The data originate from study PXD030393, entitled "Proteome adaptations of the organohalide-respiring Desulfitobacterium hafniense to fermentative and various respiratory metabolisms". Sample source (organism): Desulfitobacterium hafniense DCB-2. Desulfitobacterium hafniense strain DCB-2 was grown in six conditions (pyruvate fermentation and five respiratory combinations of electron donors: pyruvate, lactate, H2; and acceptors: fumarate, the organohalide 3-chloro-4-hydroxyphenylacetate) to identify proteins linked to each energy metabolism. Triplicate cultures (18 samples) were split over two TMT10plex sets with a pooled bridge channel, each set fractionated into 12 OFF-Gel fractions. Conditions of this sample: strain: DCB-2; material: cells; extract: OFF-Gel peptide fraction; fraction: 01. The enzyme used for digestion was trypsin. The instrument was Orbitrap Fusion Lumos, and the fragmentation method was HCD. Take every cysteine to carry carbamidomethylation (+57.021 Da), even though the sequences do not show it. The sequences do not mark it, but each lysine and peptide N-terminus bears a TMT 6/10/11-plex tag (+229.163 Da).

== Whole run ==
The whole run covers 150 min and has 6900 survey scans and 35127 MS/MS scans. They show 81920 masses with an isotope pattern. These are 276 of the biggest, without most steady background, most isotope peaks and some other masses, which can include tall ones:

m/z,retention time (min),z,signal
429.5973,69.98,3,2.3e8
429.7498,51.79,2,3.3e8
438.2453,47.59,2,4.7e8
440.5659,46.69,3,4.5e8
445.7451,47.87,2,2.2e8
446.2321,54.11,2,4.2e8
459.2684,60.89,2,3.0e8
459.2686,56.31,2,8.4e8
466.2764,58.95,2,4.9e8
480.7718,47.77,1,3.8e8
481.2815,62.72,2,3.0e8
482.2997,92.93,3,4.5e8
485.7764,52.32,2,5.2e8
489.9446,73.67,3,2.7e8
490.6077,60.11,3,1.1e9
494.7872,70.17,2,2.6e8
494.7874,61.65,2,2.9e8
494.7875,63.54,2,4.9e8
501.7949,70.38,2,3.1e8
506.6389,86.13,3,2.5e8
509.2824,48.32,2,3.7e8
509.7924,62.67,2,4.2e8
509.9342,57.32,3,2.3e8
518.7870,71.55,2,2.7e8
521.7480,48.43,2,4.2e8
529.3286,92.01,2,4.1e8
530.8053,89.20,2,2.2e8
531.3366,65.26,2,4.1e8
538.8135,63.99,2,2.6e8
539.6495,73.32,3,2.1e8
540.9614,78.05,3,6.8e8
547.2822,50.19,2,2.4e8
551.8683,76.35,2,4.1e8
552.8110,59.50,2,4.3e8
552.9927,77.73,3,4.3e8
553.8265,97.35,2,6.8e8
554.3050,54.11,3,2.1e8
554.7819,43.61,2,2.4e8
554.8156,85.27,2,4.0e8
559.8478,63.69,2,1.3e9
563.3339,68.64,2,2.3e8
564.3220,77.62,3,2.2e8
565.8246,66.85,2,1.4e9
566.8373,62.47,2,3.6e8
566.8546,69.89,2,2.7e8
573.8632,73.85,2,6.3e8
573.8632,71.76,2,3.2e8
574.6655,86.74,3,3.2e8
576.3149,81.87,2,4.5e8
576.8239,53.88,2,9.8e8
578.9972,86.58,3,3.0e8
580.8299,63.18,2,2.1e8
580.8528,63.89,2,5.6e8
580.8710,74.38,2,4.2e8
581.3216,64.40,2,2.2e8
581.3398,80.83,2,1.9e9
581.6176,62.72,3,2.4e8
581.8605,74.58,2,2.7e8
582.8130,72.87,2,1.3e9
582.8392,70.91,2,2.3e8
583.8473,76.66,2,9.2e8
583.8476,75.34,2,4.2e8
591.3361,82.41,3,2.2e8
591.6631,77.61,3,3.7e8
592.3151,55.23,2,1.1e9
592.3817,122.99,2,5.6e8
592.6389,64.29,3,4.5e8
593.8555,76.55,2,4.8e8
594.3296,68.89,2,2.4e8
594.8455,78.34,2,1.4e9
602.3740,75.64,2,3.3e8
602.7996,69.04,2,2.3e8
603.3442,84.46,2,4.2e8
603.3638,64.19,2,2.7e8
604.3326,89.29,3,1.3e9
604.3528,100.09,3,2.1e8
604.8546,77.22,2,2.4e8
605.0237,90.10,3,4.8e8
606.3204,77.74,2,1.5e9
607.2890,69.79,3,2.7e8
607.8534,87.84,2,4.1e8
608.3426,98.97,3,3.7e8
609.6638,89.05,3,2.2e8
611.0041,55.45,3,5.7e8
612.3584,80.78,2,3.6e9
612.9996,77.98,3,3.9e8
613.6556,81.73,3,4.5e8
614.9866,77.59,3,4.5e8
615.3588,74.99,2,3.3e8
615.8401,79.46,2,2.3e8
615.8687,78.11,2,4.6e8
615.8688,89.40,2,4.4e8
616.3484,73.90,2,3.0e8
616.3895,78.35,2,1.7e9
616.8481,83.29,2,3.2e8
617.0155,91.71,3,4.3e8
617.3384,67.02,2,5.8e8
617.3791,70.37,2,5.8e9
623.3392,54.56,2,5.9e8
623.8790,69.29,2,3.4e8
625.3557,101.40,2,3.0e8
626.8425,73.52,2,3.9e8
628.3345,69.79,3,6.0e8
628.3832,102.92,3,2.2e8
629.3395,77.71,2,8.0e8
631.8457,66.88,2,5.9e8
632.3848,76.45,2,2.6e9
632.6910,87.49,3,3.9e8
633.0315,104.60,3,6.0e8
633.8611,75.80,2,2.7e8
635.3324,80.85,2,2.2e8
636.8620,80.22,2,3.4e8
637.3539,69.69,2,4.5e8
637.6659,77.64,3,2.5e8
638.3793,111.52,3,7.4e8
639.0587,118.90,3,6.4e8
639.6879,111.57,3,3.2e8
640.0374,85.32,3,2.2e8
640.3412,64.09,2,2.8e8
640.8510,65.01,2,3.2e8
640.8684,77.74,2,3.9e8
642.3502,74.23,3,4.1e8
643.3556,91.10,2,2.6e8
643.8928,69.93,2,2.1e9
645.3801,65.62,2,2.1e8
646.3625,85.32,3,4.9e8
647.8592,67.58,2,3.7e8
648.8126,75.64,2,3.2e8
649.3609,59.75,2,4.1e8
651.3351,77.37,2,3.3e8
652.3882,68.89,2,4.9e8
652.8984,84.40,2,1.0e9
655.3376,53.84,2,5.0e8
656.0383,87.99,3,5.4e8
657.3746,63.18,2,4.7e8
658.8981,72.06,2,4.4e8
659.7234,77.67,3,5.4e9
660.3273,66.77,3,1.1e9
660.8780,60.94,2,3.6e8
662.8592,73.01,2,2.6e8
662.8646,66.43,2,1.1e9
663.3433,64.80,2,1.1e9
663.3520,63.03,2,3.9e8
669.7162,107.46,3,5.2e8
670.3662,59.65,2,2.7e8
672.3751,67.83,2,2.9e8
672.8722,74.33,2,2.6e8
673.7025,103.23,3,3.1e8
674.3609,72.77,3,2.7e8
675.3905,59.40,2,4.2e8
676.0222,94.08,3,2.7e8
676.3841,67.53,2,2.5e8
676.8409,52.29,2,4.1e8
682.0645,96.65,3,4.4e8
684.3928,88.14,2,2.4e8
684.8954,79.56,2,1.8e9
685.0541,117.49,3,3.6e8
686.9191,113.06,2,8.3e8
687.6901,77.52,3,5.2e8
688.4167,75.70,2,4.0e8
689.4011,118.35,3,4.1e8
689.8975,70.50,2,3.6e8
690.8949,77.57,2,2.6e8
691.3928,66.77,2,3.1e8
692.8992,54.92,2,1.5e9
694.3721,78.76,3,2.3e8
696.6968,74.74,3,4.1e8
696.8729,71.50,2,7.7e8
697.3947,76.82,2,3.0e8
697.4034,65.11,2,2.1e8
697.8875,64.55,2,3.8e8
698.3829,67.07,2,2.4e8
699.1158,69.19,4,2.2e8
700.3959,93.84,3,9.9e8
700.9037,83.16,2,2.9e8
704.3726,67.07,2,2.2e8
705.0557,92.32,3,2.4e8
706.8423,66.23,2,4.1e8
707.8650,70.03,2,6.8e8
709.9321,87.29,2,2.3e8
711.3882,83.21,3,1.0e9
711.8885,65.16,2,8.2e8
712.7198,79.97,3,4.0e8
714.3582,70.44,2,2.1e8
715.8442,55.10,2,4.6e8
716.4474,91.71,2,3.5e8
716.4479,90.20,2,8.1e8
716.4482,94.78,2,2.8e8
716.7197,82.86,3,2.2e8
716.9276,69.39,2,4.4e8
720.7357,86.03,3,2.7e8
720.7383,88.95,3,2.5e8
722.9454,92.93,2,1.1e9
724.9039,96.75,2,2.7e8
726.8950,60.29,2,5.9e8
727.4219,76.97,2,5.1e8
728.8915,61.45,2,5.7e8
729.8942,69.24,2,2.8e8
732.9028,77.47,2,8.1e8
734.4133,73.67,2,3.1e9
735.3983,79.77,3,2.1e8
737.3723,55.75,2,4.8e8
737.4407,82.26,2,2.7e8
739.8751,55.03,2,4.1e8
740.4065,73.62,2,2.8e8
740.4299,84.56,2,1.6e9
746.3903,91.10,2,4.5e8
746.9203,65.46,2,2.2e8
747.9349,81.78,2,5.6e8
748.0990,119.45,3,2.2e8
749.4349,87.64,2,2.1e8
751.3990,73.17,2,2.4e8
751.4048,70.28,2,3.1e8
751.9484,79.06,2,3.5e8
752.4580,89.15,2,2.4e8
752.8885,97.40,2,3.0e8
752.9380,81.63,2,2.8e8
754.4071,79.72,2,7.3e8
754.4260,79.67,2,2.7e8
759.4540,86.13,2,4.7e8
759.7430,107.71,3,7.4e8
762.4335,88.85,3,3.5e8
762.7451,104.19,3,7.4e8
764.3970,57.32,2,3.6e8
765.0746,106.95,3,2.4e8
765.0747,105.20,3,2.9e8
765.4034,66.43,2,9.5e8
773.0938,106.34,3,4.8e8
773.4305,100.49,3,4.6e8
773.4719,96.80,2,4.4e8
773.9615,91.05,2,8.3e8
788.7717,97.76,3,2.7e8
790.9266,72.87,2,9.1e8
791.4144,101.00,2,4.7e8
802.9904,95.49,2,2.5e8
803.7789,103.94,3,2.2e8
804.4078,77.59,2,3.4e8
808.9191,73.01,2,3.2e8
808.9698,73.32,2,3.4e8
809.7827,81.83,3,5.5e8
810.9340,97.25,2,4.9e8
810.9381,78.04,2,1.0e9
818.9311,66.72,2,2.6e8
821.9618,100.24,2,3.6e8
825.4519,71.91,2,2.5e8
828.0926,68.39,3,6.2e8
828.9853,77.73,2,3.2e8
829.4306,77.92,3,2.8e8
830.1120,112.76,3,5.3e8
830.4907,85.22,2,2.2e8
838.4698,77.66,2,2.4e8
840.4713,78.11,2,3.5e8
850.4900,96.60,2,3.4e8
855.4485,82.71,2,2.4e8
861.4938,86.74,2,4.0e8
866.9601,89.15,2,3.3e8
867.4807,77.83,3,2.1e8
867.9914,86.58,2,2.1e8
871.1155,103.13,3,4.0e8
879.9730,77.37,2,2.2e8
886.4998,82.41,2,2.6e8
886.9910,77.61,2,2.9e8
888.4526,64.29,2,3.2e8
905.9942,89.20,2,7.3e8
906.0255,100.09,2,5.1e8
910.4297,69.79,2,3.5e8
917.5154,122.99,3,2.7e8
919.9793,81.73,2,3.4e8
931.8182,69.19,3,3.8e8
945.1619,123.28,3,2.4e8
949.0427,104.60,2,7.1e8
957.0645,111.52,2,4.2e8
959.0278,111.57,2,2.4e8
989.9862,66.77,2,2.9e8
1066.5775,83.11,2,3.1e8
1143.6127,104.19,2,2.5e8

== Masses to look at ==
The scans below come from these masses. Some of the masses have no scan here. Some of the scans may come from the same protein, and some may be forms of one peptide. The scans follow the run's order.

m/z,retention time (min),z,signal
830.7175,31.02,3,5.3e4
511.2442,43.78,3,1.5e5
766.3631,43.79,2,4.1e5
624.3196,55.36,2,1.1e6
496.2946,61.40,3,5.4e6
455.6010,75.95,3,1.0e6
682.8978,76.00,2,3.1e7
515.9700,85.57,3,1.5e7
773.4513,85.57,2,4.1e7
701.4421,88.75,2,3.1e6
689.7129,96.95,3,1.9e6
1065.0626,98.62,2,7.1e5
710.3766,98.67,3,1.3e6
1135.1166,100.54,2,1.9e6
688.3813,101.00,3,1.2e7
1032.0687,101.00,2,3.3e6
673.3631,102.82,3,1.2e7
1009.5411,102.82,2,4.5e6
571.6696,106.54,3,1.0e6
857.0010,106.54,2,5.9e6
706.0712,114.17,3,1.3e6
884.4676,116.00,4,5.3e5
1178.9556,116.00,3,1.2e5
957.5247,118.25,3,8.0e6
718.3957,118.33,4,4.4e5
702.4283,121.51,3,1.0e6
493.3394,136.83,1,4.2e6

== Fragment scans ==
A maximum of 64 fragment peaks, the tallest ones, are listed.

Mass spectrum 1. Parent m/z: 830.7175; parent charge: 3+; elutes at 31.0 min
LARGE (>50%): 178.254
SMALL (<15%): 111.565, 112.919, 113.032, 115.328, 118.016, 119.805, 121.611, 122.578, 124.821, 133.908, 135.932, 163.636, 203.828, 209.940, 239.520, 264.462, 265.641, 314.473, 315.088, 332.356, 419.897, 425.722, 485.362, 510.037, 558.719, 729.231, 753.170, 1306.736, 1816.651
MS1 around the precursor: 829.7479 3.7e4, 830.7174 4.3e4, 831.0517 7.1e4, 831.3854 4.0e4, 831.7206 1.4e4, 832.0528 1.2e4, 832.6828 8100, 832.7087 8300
Potential peptides: none found

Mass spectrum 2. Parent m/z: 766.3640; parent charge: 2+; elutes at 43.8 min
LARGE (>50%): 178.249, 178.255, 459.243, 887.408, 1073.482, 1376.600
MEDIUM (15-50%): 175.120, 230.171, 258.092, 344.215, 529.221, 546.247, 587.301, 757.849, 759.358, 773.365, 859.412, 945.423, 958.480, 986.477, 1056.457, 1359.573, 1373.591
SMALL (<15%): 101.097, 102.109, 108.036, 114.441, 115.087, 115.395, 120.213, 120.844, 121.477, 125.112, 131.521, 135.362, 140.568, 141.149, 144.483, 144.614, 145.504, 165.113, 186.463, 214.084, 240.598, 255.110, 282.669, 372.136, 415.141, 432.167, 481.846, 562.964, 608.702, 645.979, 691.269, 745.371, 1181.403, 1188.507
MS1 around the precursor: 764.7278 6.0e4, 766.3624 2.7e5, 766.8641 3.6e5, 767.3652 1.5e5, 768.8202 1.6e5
Potential peptides:
1. NDQGENVPCNR (99%)
Source protein: Type I phosphodiesterase/nucleotide pyrophosphatase (Dhaf_0617, B8FV37)
Peak annotations:
887.41,b6
459.24,b2
1073.48,y9
546.25,y4
529.22,y4-NH3
986.48,b7
230.17,tag ion
773.37,b5
258.09,int. PC
175.12,y1
759.36,y6
958.48,a7
945.42,y8
757.85,p-NH3²⁺
1056.46,y9-NH3
587.30,b3
859.41,a6
344.22,b1
432.17,y3-NH3
1188.51,y10
745.37,a5
372.14,int. PCN

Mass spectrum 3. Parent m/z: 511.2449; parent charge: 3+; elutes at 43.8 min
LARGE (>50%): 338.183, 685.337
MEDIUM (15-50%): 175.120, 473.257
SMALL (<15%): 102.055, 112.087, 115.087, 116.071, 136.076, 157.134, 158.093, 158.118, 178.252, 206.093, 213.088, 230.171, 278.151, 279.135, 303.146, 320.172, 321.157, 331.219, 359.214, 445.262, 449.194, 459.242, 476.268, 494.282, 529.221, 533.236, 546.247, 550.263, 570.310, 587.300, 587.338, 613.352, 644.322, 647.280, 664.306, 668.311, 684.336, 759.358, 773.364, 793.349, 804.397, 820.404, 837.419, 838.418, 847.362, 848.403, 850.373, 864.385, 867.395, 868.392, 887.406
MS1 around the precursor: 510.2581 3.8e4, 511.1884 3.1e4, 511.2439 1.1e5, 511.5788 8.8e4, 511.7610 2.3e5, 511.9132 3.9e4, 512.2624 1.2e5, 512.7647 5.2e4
Same neutral mass as scan 2, in a different charge state and at about the same time. The peaks in common include that scan's b2, b3, b5, b6, y1, y4 and y6.
Potential peptides:
1. NDQGENVPCNR (90%)
Source protein: Type I phosphodiesterase/nucleotide pyrophosphatase (Dhaf_0617, B8FV37)
Peak annotations:
175.12,y1
230.17,tag ion
546.25,y4
158.09,y1-NH3
887.41,b6
459.24,b2
644.32,b4
587.30,b3
773.36,b5
449.19,y3
759.36,y6
112.09,imm(R-NH3)
102.06,imm(E)
529.22,y4-NH3

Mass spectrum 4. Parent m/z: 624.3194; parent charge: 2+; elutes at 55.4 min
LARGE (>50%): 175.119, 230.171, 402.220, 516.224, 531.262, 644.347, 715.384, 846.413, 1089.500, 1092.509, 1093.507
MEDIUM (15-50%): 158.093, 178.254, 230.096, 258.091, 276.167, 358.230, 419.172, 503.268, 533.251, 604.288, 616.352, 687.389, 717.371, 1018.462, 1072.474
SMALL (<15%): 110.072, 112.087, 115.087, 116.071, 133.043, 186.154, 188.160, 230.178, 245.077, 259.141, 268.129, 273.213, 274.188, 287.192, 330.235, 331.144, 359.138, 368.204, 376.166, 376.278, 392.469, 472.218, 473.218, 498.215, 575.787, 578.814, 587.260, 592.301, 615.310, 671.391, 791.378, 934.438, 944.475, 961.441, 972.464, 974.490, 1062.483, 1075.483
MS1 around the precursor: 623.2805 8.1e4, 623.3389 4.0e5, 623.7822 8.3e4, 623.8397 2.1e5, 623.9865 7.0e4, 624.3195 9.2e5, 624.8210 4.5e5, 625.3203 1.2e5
Potential peptides:
1. GDEIAPCTR (99%)
Source protein: NADH:flavin oxidoreductase/NADH oxidase (Dhaf_1659, B8FPP1)
Peak annotations:
715.38,b5
531.26,b3
644.35,b4
846.41,y7
175.12,y1
230.17,tag ion
516.22,y4-NH3
402.22,b2
258.09,int. PC
717.37,y6
533.25,y4
604.29,y5
503.27,a3
230.10,int. PC-CO
687.39,a5
616.35,a4
158.09,y1-NH3
419.17,y3-NH3
276.17,y2
259.14,y2-NH3
587.26,y5-NH3
972.46,b7
961.44,y8
944.48,a7
287.19,b1
133.04,imm(C(cam))
359.14,int. PCT
112.09,imm(R-NH3)
472.22,y8-H2O²⁺
245.08,int. DE
615.31,p-H2O²⁺

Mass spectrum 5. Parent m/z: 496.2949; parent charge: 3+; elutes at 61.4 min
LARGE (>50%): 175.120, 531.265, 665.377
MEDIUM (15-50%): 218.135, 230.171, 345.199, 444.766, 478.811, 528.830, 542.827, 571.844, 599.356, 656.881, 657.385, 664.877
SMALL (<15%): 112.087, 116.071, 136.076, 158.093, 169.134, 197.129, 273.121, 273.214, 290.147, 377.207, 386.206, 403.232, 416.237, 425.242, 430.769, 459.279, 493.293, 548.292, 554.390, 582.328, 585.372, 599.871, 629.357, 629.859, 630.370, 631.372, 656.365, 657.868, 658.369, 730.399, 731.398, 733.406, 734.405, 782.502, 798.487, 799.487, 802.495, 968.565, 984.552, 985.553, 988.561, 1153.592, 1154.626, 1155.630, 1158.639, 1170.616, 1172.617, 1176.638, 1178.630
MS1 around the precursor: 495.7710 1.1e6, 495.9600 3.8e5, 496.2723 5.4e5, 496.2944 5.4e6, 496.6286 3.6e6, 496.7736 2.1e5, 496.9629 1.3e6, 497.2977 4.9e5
Potential peptides:
1. DADKPVLDR (99%)
Source protein: ABC transporter related (Dhaf_2245, B8FSR5)
Peak annotations:
175.12,y1
531.27,b3
444.77,b4²⁺
478.81,y6²⁺
657.39,b8²⁺ isotope
230.17,tag ion
656.88,b8²⁺
542.83,b6²⁺
571.84,y8²⁺
599.36,y5
345.20,b1
158.09,y1-NH3
273.12,y2-NH3
169.13,int. PV-CO
416.24,b2
386.21,y3-NH3
197.13,int. PV
493.29,b5²⁺
403.23,y3
112.09,imm(R-NH3)
290.15,y2
425.24,int. PVLD
554.39,int. KPV
582.33,y5-NH3

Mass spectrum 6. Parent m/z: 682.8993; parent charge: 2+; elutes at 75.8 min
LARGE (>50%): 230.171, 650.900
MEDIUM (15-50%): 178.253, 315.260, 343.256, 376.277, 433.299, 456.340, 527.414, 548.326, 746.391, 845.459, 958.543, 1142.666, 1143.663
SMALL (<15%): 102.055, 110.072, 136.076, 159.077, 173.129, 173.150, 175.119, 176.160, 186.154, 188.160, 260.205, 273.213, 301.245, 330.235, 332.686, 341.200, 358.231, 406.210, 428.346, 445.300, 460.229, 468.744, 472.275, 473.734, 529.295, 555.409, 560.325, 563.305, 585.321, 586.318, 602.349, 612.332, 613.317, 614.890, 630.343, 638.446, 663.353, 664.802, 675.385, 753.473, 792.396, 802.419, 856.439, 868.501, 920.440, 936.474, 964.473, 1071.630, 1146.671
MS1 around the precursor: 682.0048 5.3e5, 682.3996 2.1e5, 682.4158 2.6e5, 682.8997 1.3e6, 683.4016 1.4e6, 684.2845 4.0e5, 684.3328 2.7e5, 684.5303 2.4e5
Potential peptides:
1. IIVM(ox)DDGK (99%)
Source protein: ABC transporter related (Dhaf_2245, B8FSR5)
Peak annotations:
230.17,tag ion
650.90,p-CH4SO²⁺
433.30,y2
343.26,b1
456.34,b2
315.26,a1
958.54,y7-CH4SO
376.28,y1
746.39,y5-CH4SO
527.41,a3
845.46,y6-CH4SO
548.33,y3
868.50,b6-CH4SO
428.35,a2
555.41,b3
663.35,y4
753.47,b5-CH4SO
638.45,b4-CH4SO

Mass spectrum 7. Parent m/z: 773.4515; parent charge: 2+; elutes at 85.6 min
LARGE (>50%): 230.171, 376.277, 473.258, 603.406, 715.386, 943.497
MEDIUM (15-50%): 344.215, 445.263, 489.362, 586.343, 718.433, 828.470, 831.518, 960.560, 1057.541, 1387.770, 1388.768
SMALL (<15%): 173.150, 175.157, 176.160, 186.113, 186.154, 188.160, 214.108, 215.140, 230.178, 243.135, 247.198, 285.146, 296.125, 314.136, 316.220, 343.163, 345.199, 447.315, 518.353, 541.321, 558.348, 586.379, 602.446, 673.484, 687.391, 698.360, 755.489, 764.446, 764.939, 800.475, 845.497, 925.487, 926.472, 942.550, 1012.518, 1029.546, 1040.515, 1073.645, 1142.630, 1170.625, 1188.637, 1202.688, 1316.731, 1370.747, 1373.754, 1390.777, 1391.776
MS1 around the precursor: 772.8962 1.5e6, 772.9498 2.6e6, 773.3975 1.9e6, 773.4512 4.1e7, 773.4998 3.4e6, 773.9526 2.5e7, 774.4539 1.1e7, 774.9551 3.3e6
Potential peptides:
1. NEIELDNLK (99%)
Source protein: Peptidase M24 (Dhaf_4587, B8FWU0)
Peak annotations:
230.17,tag ion
473.26,b2
376.28,y1
715.39,b4
943.50,b6
603.41,y3
586.34,b3
445.26,a2
489.36,y2
344.22,b1
1057.54,b7
831.52,y5
960.56,y6
718.43,y4
828.47,b5
687.39,a4
764.94,p-NH3²⁺
1073.65,y7
1170.63,b8
316.22,a1
558.35,a3
1202.69,y8
764.45,p-H2O²⁺
1029.55,a7
800.48,a5
586.38,y3-NH3
1142.63,a8
926.47,b6-NH3
942.55,y6-H2O
1040.52,b7-NH3
698.36,b4-NH3
243.14,int. EI
343.16,int. LDN
215.14,int. EI-CO
925.49,b6-H2O

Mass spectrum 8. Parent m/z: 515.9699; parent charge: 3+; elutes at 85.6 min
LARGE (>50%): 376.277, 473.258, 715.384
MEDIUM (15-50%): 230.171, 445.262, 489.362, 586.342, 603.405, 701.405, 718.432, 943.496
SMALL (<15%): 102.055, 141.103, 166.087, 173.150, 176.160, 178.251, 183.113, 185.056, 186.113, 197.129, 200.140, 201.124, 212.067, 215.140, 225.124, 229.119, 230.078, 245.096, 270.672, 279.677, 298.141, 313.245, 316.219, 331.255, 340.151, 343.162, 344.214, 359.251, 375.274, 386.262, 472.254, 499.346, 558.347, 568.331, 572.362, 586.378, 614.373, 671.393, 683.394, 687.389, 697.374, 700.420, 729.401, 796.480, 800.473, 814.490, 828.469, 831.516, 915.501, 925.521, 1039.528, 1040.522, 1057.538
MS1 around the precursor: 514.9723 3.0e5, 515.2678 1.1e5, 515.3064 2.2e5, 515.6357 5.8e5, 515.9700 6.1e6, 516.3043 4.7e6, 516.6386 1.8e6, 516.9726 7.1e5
The same neutral mass as scan 7, in a different charge state and at about the same time. Shared peaks include that scan's b5, b6, b7, y1, y2, y3, y4 and y5.
Potential peptides:
1. NEIELDNLK (99%)
Source protein: Peptidase M24 (Dhaf_4587, B8FWU0)
Peak annotations:
473.26,b2
376.28,y1
715.38,b4
586.34,b3
489.36,y2
230.17,tag ion
603.41,y3
943.50,b6
701.41,y4-NH3
445.26,a2
718.43,y4
344.21,b1
687.39,a4
586.38,y3-NH3
558.35,a3
102.06,imm(E)
1057.54,b7
828.47,b5
229.12,int. LD
230.08,int. DN
814.49,y5-NH3
915.50,a6
831.52,y5
1040.52,b7-NH3
201.12,int. LD-CO
343.16,int. LDN
316.22,a1
800.47,a5
697.37,b4-H2O
1039.53,b7-H2O
359.25,y1-NH3
568.33,b3-H2O
700.42,y4-H2O

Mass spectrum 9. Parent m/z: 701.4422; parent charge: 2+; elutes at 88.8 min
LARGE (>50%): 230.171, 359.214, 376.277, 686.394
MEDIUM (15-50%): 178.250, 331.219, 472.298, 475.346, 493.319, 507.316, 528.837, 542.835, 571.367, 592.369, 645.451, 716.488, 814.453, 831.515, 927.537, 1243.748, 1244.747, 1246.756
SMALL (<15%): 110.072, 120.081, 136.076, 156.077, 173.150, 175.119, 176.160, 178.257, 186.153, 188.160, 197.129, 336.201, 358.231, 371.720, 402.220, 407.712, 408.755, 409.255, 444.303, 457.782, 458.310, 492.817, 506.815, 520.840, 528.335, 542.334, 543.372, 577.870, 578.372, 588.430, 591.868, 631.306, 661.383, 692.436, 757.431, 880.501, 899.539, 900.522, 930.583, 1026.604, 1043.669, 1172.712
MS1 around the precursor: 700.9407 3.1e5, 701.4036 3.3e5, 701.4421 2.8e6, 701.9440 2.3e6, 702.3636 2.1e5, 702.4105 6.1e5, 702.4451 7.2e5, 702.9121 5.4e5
Potential peptides:
1. ELVDAGLVK (99%)
Source protein: Transcriptional regulator, ArsR family (Dhaf_1200, B8G143)
Peak annotations:
230.17,tag ion
686.39,b4
359.21,b1
376.28,y1
472.30,b2
716.49,y5
814.45,b6
927.54,b7
831.52,y6
475.35,y2
331.22,a1
571.37,b3
645.45,y4
930.58,y7
757.43,b5
444.30,a2
1026.60,b8
1043.67,y8
899.54,a7
692.44,p-H2O²⁺
543.37,a3
588.43,y3

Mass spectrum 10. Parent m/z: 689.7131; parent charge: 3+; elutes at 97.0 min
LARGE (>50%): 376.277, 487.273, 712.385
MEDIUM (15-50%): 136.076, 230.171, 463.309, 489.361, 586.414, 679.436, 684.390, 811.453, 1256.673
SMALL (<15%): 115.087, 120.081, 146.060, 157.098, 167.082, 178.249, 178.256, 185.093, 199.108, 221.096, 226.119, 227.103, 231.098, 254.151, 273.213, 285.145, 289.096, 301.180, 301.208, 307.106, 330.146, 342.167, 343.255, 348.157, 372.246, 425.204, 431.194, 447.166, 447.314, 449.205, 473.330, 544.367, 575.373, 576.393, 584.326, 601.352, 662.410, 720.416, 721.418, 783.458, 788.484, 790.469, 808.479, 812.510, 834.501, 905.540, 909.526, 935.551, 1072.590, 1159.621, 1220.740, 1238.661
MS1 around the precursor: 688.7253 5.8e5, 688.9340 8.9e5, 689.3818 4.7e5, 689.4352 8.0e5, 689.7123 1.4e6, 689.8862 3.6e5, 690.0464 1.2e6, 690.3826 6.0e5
Potential peptides:
1. AADPQVPSYTEW(kyn)LK (90%)
Source protein: Peptidase M24 (Dhaf_4587, B8FWU0)
Peak annotations:
487.27,b3
376.28,y1
712.39,b5
230.17,tag ion
489.36,y2
811.45,b6
679.44,y3
684.39,a5
136.08,imm(Y)
1256.67,y8
808.48,y4
909.53,y5
185.09,int. PS
783.46,a6
226.12,int. PQ
372.25,b2
584.33,b4
167.08,int. PS-H2O
1159.62,y7
301.21,b1
662.41,y3-NH3
157.10,int. PS-CO
1072.59,y6
330.15,int. PSY-H2O
348.16,int. PSY
231.10,int. TE
449.21,int. PSYT
273.21,a1
790.47,y4-H2O
1238.66,y8-H2O

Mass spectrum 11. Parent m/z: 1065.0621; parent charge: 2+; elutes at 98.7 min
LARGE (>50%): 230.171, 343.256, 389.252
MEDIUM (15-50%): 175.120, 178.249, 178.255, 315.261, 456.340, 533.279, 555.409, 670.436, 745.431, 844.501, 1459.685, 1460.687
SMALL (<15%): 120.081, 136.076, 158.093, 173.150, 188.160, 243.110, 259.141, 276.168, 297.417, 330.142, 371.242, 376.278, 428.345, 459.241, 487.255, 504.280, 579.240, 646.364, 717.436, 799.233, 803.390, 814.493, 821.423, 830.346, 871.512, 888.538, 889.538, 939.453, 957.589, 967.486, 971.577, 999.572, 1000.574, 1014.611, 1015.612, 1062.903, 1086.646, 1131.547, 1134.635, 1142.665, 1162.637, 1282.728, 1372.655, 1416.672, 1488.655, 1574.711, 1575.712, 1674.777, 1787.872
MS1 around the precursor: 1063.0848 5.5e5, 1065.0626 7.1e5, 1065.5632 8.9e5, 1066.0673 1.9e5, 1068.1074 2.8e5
Potential peptides:
1. LLVDSGGQYFGGTTDITR (99%)
Source protein: Peptidase M24 (Dhaf_4587, B8FWU0)
Peak annotations:
230.17,tag ion
343.26,b1
389.25,y3
456.34,b2
175.12,y1
315.26,a1
670.44,b4
1459.69,y14
555.41,b3
1000.57,b8 isotope
999.57,b8
136.08,imm(Y)
259.14,y2-NH3
1162.64,b9
276.17,y2
871.51,b7
814.49,b6
243.11,int. GGQ
428.35,a2
120.08,imm(F)
487.26,y4-NH3
158.09,y1-NH3
504.28,y4
967.49,y9
971.58,a8
371.24,y3-H2O
330.14,int. SGGQ
1372.66,y13
803.39,y8-NH3
1574.71,y15
1134.64,a9

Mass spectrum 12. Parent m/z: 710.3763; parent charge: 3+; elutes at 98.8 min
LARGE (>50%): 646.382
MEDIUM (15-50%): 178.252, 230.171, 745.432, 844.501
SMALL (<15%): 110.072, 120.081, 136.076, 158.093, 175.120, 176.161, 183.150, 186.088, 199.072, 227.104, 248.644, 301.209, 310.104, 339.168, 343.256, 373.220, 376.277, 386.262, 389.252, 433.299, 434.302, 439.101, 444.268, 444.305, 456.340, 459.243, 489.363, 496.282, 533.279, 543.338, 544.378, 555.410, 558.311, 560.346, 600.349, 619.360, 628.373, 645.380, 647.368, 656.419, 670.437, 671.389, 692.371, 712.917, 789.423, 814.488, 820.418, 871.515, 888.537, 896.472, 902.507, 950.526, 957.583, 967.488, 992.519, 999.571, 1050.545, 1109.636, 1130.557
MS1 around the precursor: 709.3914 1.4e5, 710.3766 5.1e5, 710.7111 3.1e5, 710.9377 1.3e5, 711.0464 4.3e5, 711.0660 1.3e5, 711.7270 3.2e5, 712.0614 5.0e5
Same neutral mass as scan 11, in a different charge state and at about the same time. Recurring here: that scan's b3, b4, b6, b7, b8, y1, y3 and y9.
Potential peptides:
1. LLVDSGGQYFGGTTDITR (99%)
Source protein: Peptidase M24 (Dhaf_4587, B8FWU0)
Peak annotations:
230.17,tag ion
136.08,imm(Y)
120.08,imm(F)
820.42,y8
967.49,y9
175.12,y1
670.44,b4
343.26,b1
456.34,b2
555.41,b3
999.57,b8
389.25,y3
814.49,b6
871.52,b7
1130.56,y10
158.09,y1-NH3

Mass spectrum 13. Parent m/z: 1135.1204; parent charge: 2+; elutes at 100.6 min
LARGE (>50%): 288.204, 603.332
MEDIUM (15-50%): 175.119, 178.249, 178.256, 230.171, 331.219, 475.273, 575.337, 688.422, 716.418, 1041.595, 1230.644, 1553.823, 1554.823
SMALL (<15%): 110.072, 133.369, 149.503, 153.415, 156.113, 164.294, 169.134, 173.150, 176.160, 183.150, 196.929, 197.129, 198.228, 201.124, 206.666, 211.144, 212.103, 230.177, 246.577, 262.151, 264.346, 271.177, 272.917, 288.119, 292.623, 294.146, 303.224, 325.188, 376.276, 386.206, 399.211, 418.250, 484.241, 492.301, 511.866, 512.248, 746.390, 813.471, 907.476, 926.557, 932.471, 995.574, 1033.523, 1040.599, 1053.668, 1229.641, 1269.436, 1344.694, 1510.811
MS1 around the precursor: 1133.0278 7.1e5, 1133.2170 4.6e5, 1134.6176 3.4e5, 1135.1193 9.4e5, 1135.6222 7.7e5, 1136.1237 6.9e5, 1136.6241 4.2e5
Potential peptides:
1. TSGQLPLNPVTGELETDIR (99%)
Source protein: Endoribonuclease L-PSP (Dhaf_1323, B8G261)
Peak annotations:
288.20,y2
603.33,b4
230.17,tag ion
575.34,a4
175.12,y1
716.42,b5
1554.82,y14 isotope
688.42,a5
1230.64,y11 isotope
475.27,b3
1553.82,y14
331.22,b1
1041.60,b8 isotope
1229.64,y11
1040.60,b8
325.19,int. PLN
183.15,int. LP-CO
271.18,y2-NH3
418.25,b2
926.56,b7
303.22,a1
813.47,b6
288.12,int. TGE
932.47,y8
201.12,int. VT
1033.52,y9
484.24,int. PVTGE
386.21,y3-NH3
211.14,int. LP
169.13,int. PV-CO
197.13,int. PV
212.10,int. NP

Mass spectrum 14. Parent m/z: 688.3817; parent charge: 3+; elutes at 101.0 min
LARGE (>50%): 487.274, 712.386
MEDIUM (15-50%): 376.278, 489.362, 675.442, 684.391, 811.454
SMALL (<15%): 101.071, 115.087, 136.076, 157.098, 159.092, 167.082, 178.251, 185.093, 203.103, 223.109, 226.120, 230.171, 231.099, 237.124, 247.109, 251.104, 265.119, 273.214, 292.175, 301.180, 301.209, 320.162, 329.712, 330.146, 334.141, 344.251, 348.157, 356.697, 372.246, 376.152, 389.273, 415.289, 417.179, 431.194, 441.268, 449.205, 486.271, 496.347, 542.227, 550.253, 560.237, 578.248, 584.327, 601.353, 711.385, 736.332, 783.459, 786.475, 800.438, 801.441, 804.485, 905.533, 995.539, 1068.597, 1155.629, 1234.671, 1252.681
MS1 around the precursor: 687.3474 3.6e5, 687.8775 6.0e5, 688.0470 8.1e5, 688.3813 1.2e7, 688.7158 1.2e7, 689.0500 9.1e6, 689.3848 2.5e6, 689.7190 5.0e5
Compared with scan 10, this peptide measures about 3.99 Da lighter. Shared peaks include that scan's b1, b2, b3, b4, b5, b6, y1 and y2. Shifted by that mass: scan 10's y3 to 675.44, y4 to 804.49, y5 to 905.53, y6 to 1068.60, y7 to 1155.63.
Potential peptides:
1. AADPQVPSYTEWLK (99%)
Source protein: Peptidase M24 (Dhaf_4587, B8FWU0)
Peak annotations:
487.27,b3
712.39,b5
376.28,y1
489.36,y2
811.45,b6
675.44,y3
684.39,a5
230.17,tag ion
783.46,a6
136.08,imm(Y)
804.49,y4
905.53,y5
1252.68,y8
185.09,int. PS
159.09,imm(W)
584.33,b4
226.12,int. PQ
372.25,b2
167.08,int. PS-H2O
330.15,int. PSY-H2O
301.21,b1
157.10,int. PS-CO
348.16,int. PSY
1155.63,y7
1068.60,y6
449.21,int. PSYT
273.21,a1
578.25,int. PSYTE
223.11,int. SY-CO
247.11,int. YT-H2O
786.48,y4-H2O
231.10,int. TE
344.25,a2
1234.67,y8-H2O
101.07,imm(Q)
265.12,int. YT
237.12,int. YT-CO
203.10,int. TE-CO
329.71,y3-NH3²⁺
251.10,int. SY
417.18,int. TEW
995.54,b8

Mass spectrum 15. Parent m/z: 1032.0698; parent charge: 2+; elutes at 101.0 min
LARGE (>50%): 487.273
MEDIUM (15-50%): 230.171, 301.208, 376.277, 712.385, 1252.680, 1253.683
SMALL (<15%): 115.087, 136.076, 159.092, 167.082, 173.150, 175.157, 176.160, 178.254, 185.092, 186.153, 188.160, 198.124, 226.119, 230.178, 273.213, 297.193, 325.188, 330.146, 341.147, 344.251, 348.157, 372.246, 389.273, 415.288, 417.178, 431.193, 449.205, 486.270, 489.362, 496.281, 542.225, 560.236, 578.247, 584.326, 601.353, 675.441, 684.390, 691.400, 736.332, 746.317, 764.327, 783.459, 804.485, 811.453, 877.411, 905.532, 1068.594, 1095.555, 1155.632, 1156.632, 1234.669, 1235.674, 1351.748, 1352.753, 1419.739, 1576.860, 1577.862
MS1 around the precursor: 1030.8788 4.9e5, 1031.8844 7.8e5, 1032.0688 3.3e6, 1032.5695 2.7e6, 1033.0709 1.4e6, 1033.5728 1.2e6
Same neutral mass as scan 14, at another charge and at about the same time. Shared peaks include scan 14's y1, y2, y3, y4, y5, y6, y7 and y8.
Potential peptides:
1. AADPQVPSYTEWLK (99%)
Source protein: Peptidase M24 (Dhaf_4587, B8FWU0)
Peak annotations:
487.27,b3
230.17,tag ion
712.39,b5
376.28,y1
301.21,b1
1252.68,y8
372.25,b2
489.36,y2
226.12,int. PQ
675.44,y3
684.39,a5
273.21,a1
811.45,b6
783.46,a6
344.25,a2
804.49,y4
325.19,int. PQV
905.53,y5
584.33,b4
578.25,int. PSYTE
159.09,imm(W)
330.15,int. PSY-H2O
185.09,int. PS
764.33,int. PSYTEW
1068.59,y6
348.16,int. PSY
136.08,imm(Y)
341.15,int. DPQ
1576.86,y11
198.12,int. PQ-CO
449.21,int. PSYT
417.18,int. TEW
167.08,int. PS-H2O
1234.67,y8-H2O
1155.63,y7
1351.75,y9

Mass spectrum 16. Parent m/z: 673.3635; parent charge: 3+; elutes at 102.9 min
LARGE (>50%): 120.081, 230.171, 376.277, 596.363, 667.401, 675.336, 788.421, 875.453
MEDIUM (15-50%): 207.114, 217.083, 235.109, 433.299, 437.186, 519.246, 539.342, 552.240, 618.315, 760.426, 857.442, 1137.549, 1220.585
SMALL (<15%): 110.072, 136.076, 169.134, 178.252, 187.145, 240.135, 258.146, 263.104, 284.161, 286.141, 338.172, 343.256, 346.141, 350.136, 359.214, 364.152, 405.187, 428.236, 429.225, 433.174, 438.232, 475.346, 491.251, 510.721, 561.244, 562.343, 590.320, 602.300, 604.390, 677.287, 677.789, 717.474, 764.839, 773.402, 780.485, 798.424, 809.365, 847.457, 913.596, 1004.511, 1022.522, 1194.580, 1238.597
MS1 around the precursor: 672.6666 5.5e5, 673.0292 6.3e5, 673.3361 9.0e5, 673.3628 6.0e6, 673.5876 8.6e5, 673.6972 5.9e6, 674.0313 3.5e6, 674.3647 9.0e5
Potential peptides:
1. ECVGLSFDTIAGYK (99%)
Source protein: Peptidase M24 (Dhaf_4587, B8FWU0)
Peak annotations:
667.40,y4
596.36,y3
675.34,b4
788.42,b5
120.08,imm(F)
376.28,y1
875.45,b6
230.17,tag ion
857.44,b6-H2O
1137.55,b8
539.34,y2
618.32,b3
519.25,b2
1220.59,b9-H2O
207.11,int. SF-CO
760.43,a5
235.11,int. SF
217.08,int. DT
1238.60,b9
350.14,int. SFD
359.21,b1
590.32,a3
136.08,imm(Y)
258.15,int. GLS
346.14,int. FDT-H2O
263.10,int. FD
1022.52,b7
780.49,y5
847.46,a6
491.25,a2
1004.51,b7-H2O
364.15,int. FDT
240.14,int. GLS-H2O

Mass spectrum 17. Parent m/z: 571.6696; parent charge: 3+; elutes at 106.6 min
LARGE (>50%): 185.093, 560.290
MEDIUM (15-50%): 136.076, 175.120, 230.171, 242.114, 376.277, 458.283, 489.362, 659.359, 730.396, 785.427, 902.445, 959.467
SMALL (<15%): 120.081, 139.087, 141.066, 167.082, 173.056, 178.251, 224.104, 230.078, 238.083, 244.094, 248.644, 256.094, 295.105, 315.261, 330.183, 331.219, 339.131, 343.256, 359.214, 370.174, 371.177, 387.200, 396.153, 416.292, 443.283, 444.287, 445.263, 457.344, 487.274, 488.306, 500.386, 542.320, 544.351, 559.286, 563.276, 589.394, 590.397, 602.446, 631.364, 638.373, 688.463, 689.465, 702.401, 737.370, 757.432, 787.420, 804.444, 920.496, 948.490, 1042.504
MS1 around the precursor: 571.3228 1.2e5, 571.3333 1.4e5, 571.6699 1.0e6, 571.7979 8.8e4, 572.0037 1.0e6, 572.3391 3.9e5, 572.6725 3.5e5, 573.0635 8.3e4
Potential peptides:
1. LDPTEYYLLK (99%)
Source protein: Uncharacterized protein (Dhaf_3125, B8G087)
Peak annotations:
136.08,imm(Y)
230.17,tag ion
376.28,y1
785.43,b5
489.36,y2
458.28,b2
948.49,b6
602.45,y3
343.26,b1
757.43,a5
638.37,b4-H2O
920.50,a6
315.26,a1

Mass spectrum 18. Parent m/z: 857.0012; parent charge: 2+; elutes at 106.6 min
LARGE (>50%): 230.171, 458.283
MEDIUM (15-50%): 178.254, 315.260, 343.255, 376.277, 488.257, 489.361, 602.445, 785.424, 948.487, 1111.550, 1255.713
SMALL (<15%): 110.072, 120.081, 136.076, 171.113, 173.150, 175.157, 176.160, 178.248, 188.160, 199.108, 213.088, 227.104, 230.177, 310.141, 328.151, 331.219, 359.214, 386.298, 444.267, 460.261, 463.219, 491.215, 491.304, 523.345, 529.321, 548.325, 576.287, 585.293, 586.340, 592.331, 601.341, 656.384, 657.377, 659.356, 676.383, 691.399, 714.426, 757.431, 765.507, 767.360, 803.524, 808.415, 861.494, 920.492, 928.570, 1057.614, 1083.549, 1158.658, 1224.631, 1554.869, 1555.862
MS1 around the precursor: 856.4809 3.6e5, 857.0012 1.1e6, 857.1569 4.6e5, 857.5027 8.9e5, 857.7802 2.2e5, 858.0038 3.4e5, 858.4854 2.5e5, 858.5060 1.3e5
The same neutral mass as scan 17, at another charge and at about the same time. Shared peaks include scan 17's b1, b2, b5, b6, y1, y2 and y3.
Potential peptides:
1. LDPTEYYLLK (99%)
Source protein: Uncharacterized protein (Dhaf_3125, B8G087)
Peak annotations:
230.17,tag ion
458.28,b2
376.28,y1
1255.71,y8
1111.55,b7
785.42,b5
948.49,b6
343.26,b1
489.36,y2
315.26,a1
602.45,y3
765.51,y4
136.08,imm(Y)
1224.63,b8
928.57,y5
920.49,a6
491.22,int. PTEY
328.15,int. PTE
1083.55,a7
757.43,a5
199.11,int. PT
310.14,int. PTE-H2O
767.36,int. PTEYYL
1158.66,y7
171.11,int. PT-CO
656.38,b4
213.09,int. DP
1057.61,y6

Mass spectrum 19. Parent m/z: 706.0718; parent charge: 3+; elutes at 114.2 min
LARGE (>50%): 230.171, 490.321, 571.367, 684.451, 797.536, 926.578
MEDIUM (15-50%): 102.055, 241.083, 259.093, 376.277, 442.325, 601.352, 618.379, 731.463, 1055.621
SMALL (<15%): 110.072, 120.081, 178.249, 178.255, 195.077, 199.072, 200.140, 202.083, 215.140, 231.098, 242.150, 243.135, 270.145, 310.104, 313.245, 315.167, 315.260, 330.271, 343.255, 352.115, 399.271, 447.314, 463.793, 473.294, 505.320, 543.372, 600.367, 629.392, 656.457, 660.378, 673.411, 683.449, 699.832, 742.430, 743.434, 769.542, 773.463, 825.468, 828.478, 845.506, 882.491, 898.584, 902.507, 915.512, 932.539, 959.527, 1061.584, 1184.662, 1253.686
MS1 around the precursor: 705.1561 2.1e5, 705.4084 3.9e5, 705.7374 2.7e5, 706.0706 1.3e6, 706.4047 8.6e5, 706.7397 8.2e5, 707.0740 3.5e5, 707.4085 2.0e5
Potential peptides:
1. IVELLEEESNLQNK (99%)
Source protein: ABC transporter related (Dhaf_2245, B8FSR5)
Peak annotations:
684.45,b4
797.54,b5
571.37,b3
490.32,y2
926.58,b6
230.17,tag ion
618.38,y3
376.28,y1
1055.62,b7
601.35,y3-NH3
102.06,imm(E)
259.09,int. EE
442.33,b2
241.08,int. EE-H2O
731.46,y4
343.26,b1
243.14,int. EL
473.29,y2-NH3
1184.66,b8
656.46,a4
202.08,int. SN
932.54,y6
315.26,a1
915.51,y6-NH3
543.37,a3
231.10,int. EE-CO
845.51,y5
1253.69,b9-H2O
600.37,y3-H2O
769.54,a5
898.58,a6
242.15,int. LQ
215.14,int. EL-CO
315.17,int. SNL
828.48,y5-NH3
1061.58,y7

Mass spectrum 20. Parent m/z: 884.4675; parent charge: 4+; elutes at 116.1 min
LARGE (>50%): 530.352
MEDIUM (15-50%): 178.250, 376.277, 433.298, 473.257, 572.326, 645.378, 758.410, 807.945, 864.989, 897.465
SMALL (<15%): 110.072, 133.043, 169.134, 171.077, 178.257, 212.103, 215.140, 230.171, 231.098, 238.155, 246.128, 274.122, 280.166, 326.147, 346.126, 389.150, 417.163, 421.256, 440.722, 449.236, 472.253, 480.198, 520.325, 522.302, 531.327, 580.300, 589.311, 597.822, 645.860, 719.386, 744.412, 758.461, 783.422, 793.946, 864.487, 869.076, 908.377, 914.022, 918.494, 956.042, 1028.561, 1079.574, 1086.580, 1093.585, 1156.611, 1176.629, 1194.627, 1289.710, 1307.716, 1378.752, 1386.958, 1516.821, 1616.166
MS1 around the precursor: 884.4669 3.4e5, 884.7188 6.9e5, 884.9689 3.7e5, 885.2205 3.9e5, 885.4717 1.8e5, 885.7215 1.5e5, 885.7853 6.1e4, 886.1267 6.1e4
Potential peptides:
1. GADVPNNPVTIAHVLVTEDACTLCIDPGK (99%)
Source protein: Peptidase M24 (Dhaf_4587, B8FWU0)
Peak annotations:
530.35,y3
572.33,b4
473.26,b3
897.47,b7
645.38,y4
807.95,b14²⁺
433.30,y2
376.28,y1
864.99,b15²⁺ isotope
758.41,b13²⁺
1378.75,b12
864.49,b15²⁺
133.04,imm(C(cam))
230.17,tag ion
246.13,int. LC-CO
914.02,b16²⁺
918.49,y6
326.15,int. PNN
1086.58,b19²⁺
110.07,imm(H)
389.15,int. CID
1093.59,b9
783.42,b6
346.13,int. TED
1194.63,b10
274.12,int. LC
758.46,y5
1176.63,b10-H2O
1289.71,b11-H2O
1307.72,b11
231.10,int. TE
215.14,int. TI
417.16,int. TEDA
212.10,int. PN
421.26,int. IAHV

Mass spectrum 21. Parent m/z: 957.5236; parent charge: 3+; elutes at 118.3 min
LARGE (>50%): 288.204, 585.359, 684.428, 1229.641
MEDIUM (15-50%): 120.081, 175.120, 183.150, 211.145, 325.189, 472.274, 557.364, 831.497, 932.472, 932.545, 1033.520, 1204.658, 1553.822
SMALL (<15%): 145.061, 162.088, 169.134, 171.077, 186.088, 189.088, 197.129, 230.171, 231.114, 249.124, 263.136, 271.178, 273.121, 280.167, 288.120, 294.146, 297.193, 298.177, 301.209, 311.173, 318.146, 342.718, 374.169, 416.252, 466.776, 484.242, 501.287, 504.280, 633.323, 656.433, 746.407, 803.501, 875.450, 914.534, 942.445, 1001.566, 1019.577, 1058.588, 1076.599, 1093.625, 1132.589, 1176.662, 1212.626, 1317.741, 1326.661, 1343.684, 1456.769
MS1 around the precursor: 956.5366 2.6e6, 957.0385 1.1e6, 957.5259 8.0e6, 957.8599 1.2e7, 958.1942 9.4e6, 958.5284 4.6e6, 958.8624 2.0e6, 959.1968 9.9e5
Compared with scan 13, the neutral mass is about 601.32 Da heavier. Shared peaks include that scan's y1, y2, y8, y9, y11 and y14. Moved by the same mass: that scan's b1 to 932.55 (b7 here), b2 to 1019.58 (b8 here), b3 to 1076.60 (b9 here), b4 to 1204.66 (b10 here), b5 to 1317.74 (b11 here).
Potential peptides:
1. AGNLVFTSGQLPLNPVTGELETDIR (99%)
Source protein: Endoribonuclease L-PSP (Dhaf_1323, B8G261)
Peak annotations:
684.43,b5
288.20,y2
585.36,b4
1229.64,y11
831.50,b6
1204.66,b10
1553.82,y14
472.27,b3
1033.52,y9
183.15,int. LP-CO
325.19,int. PLN
557.36,a4
932.55,b7
211.15,int. LP
932.47,y8
175.12,y1
120.08,imm(F)
656.43,a5
1076.60,b9
746.41,y6
1176.66,a10
1343.68,y12
1317.74,b11
169.13,int. PV-CO
273.12,int. SGQ
504.28,y4
1019.58,b8
1132.59,y10
803.50,a6
230.17,tag ion
197.13,int. PV
189.09,int. TS
145.06,int. SG
249.12,int. FT
231.11,int. FT-H2O
271.18,y2-NH3
914.53,b7-H2O
186.09,int. GQ
1058.59,b9-H2O
1001.57,b8-H2O
633.32,y5
484.24,int. PVTGE
280.17,int. PVT-H2O
875.45,y7
171.08,int. TS-H2O
374.17,int. TSGQ
288.12,int. TGE
301.21,b1
298.18,int. PVT
1456.77,y13
311.17,int. NPV
1212.63,y11-NH3
1326.66,y12-NH3

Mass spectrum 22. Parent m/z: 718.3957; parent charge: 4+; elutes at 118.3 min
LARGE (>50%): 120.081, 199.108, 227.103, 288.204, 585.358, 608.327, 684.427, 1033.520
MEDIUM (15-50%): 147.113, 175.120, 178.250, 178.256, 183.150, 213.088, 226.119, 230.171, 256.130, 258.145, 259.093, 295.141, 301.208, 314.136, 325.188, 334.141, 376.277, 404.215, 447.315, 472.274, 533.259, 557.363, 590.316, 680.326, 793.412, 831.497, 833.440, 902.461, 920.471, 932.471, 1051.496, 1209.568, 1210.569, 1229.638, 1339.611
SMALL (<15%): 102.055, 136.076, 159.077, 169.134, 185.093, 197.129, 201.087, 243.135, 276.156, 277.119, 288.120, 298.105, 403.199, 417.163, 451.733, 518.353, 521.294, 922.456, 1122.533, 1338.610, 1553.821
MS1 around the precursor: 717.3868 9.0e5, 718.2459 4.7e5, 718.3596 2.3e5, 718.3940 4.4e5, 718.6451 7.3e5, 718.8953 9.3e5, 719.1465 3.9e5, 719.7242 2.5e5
Same neutral mass as scan 21, in a different charge state and at about the same time. Shared peaks include scan 21's b5, b6, y1, y2, y8, y9, y11 and y14.
Potential peptides:
1. AGNLVFTSGQLPLNPVTGELETDIR (90%)
Source protein: Endoribonuclease L-PSP (Dhaf_1323, B8G261)
Peak annotations:
585.36,b4
684.43,b5
120.08,imm(F)
288.20,y2
1033.52,y9
472.27,b3
230.17,tag ion
325.19,int. PLN
557.36,a4
1229.64,y11
932.47,y8
831.50,b6
301.21,b1
175.12,y1
258.15,int. VTG
102.06,imm(E)
1553.82,y14
288.12,int. TGE

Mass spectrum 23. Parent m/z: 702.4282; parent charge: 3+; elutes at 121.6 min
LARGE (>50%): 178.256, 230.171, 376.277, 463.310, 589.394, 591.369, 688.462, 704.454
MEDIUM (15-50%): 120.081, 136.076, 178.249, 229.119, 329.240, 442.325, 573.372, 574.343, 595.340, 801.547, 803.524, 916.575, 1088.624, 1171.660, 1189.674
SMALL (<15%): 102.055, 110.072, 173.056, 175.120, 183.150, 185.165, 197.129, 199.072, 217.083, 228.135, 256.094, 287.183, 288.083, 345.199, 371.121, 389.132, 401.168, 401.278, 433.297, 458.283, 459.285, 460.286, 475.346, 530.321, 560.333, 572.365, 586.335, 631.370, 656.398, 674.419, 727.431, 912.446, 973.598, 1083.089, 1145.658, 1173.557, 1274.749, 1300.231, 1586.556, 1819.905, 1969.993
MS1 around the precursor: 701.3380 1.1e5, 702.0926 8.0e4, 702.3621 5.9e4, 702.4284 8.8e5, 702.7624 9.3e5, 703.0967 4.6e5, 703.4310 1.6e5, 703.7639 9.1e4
Potential peptides:
1. VLFVIDGDTLVLQSK (99%)
Source protein: Uncharacterized protein (Dhaf_3125, B8G087)
Peak annotations:
688.46,b4
463.31,y2
704.45,y4
591.37,y3
376.28,y1
230.17,tag ion
589.39,b3
801.55,b5
916.58,b6
442.33,b2
1171.66,b9-H2O
1088.62,b8
1189.67,b9
803.52,y5
120.08,imm(F)
329.24,b1
574.34,y3-NH3
229.12,int. ID
401.17,int. IDGD
288.08,int. DGD
173.06,int. DG
199.07,int. DT-H2O
287.18,y3-H2O²⁺
973.60,b7
217.08,int. DT
389.13,int. DGDT

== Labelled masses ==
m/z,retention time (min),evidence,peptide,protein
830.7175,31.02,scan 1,not assigned,-
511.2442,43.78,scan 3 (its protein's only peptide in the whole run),NDQGENVPCNR,Type I phosphodiesterase/nucleotide pyrophosphatase (B8FV37) (rests on one peptide)
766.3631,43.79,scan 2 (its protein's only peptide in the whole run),NDQGENVPCNR,Type I phosphodiesterase/nucleotide pyrophosphatase (B8FV37) (rests on one peptide)
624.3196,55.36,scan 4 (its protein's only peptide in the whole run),GDEIAPCTR,NADH:flavin oxidoreductase/NADH oxidase (B8FPP1) (rests on one peptide)
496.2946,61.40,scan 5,DADKPVLDR,ABC transporter related (B8FSR5)
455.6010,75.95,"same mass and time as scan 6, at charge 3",IIVM(ox)DDGK,ABC transporter related (B8FSR5)
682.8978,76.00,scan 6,IIVM(ox)DDGK,ABC transporter related (B8FSR5)
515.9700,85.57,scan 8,NEIELDNLK,Peptidase M24 (B8FWU0)
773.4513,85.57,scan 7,NEIELDNLK,Peptidase M24 (B8FWU0)
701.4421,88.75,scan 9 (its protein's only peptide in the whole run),ELVDAGLVK,"Transcriptional regulator, ArsR family (B8G143) (rests on one peptide)"
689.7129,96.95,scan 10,AADPQVPSYTEW(kyn)LK,Peptidase M24 (B8FWU0)
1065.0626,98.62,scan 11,LLVDSGGQYFGGTTDITR,Peptidase M24 (B8FWU0)
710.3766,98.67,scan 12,LLVDSGGQYFGGTTDITR,Peptidase M24 (B8FWU0)
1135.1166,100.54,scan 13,TSGQLPLNPVTGELETDIR,Endoribonuclease L-PSP (B8G261)
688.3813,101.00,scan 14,AADPQVPSYTEWLK,Peptidase M24 (B8FWU0)
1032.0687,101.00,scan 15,AADPQVPSYTEWLK,Peptidase M24 (B8FWU0)
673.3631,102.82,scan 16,ECVGLSFDTIAGYK,Peptidase M24 (B8FWU0)
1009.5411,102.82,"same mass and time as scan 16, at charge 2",ECVGLSFDTIAGYK,Peptidase M24 (B8FWU0)
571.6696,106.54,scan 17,LDPTEYYLLK,Uncharacterized protein (B8G087)
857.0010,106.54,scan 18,LDPTEYYLLK,Uncharacterized protein (B8G087)
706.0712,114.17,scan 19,IVELLEEESNLQNK,ABC transporter related (B8FSR5)
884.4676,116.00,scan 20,GADVPNNPVTIAHVLVTEDACTLCIDPGK,Peptidase M24 (B8FWU0)
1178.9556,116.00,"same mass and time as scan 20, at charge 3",GADVPNNPVTIAHVLVTEDACTLCIDPGK,Peptidase M24 (B8FWU0)
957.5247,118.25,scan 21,AGNLVFTSGQLPLNPVTGELETDIR,Endoribonuclease L-PSP (B8G261)
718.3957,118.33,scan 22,AGNLVFTSGQLPLNPVTGELETDIR,Endoribonuclease L-PSP (B8G261)
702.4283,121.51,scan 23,VLFVIDGDTLVLQSK,Uncharacterized protein (B8G087)
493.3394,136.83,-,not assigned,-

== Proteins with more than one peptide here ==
- Scans 5, 6 and 19: 3 peptides of ABC transporter related (Dhaf_2245, B8FSR5). These scans cover residues 313-326, 350-358 and 544-551 of its 582 residues.
- Scans 7, 8, 10, 11, 12, 14, 15, 16 and 20: 5 peptides of Peptidase M24 (Dhaf_4587, B8FWU0). These scans cover residues 88-101, 204-232, 303-311, 355-368 and 392-409 of its 590 residues.
- Scans 13, 21 and 22: 2 peptides of Endoribonuclease L-PSP (Dhaf_1323, B8G261). These scans cover residues 24-48 of its 126 residues.
- Scans 17, 18 and 23: 2 peptides of Uncharacterized protein (Dhaf_3125, B8G087). These scans cover residues 113-137 of its 197 residues.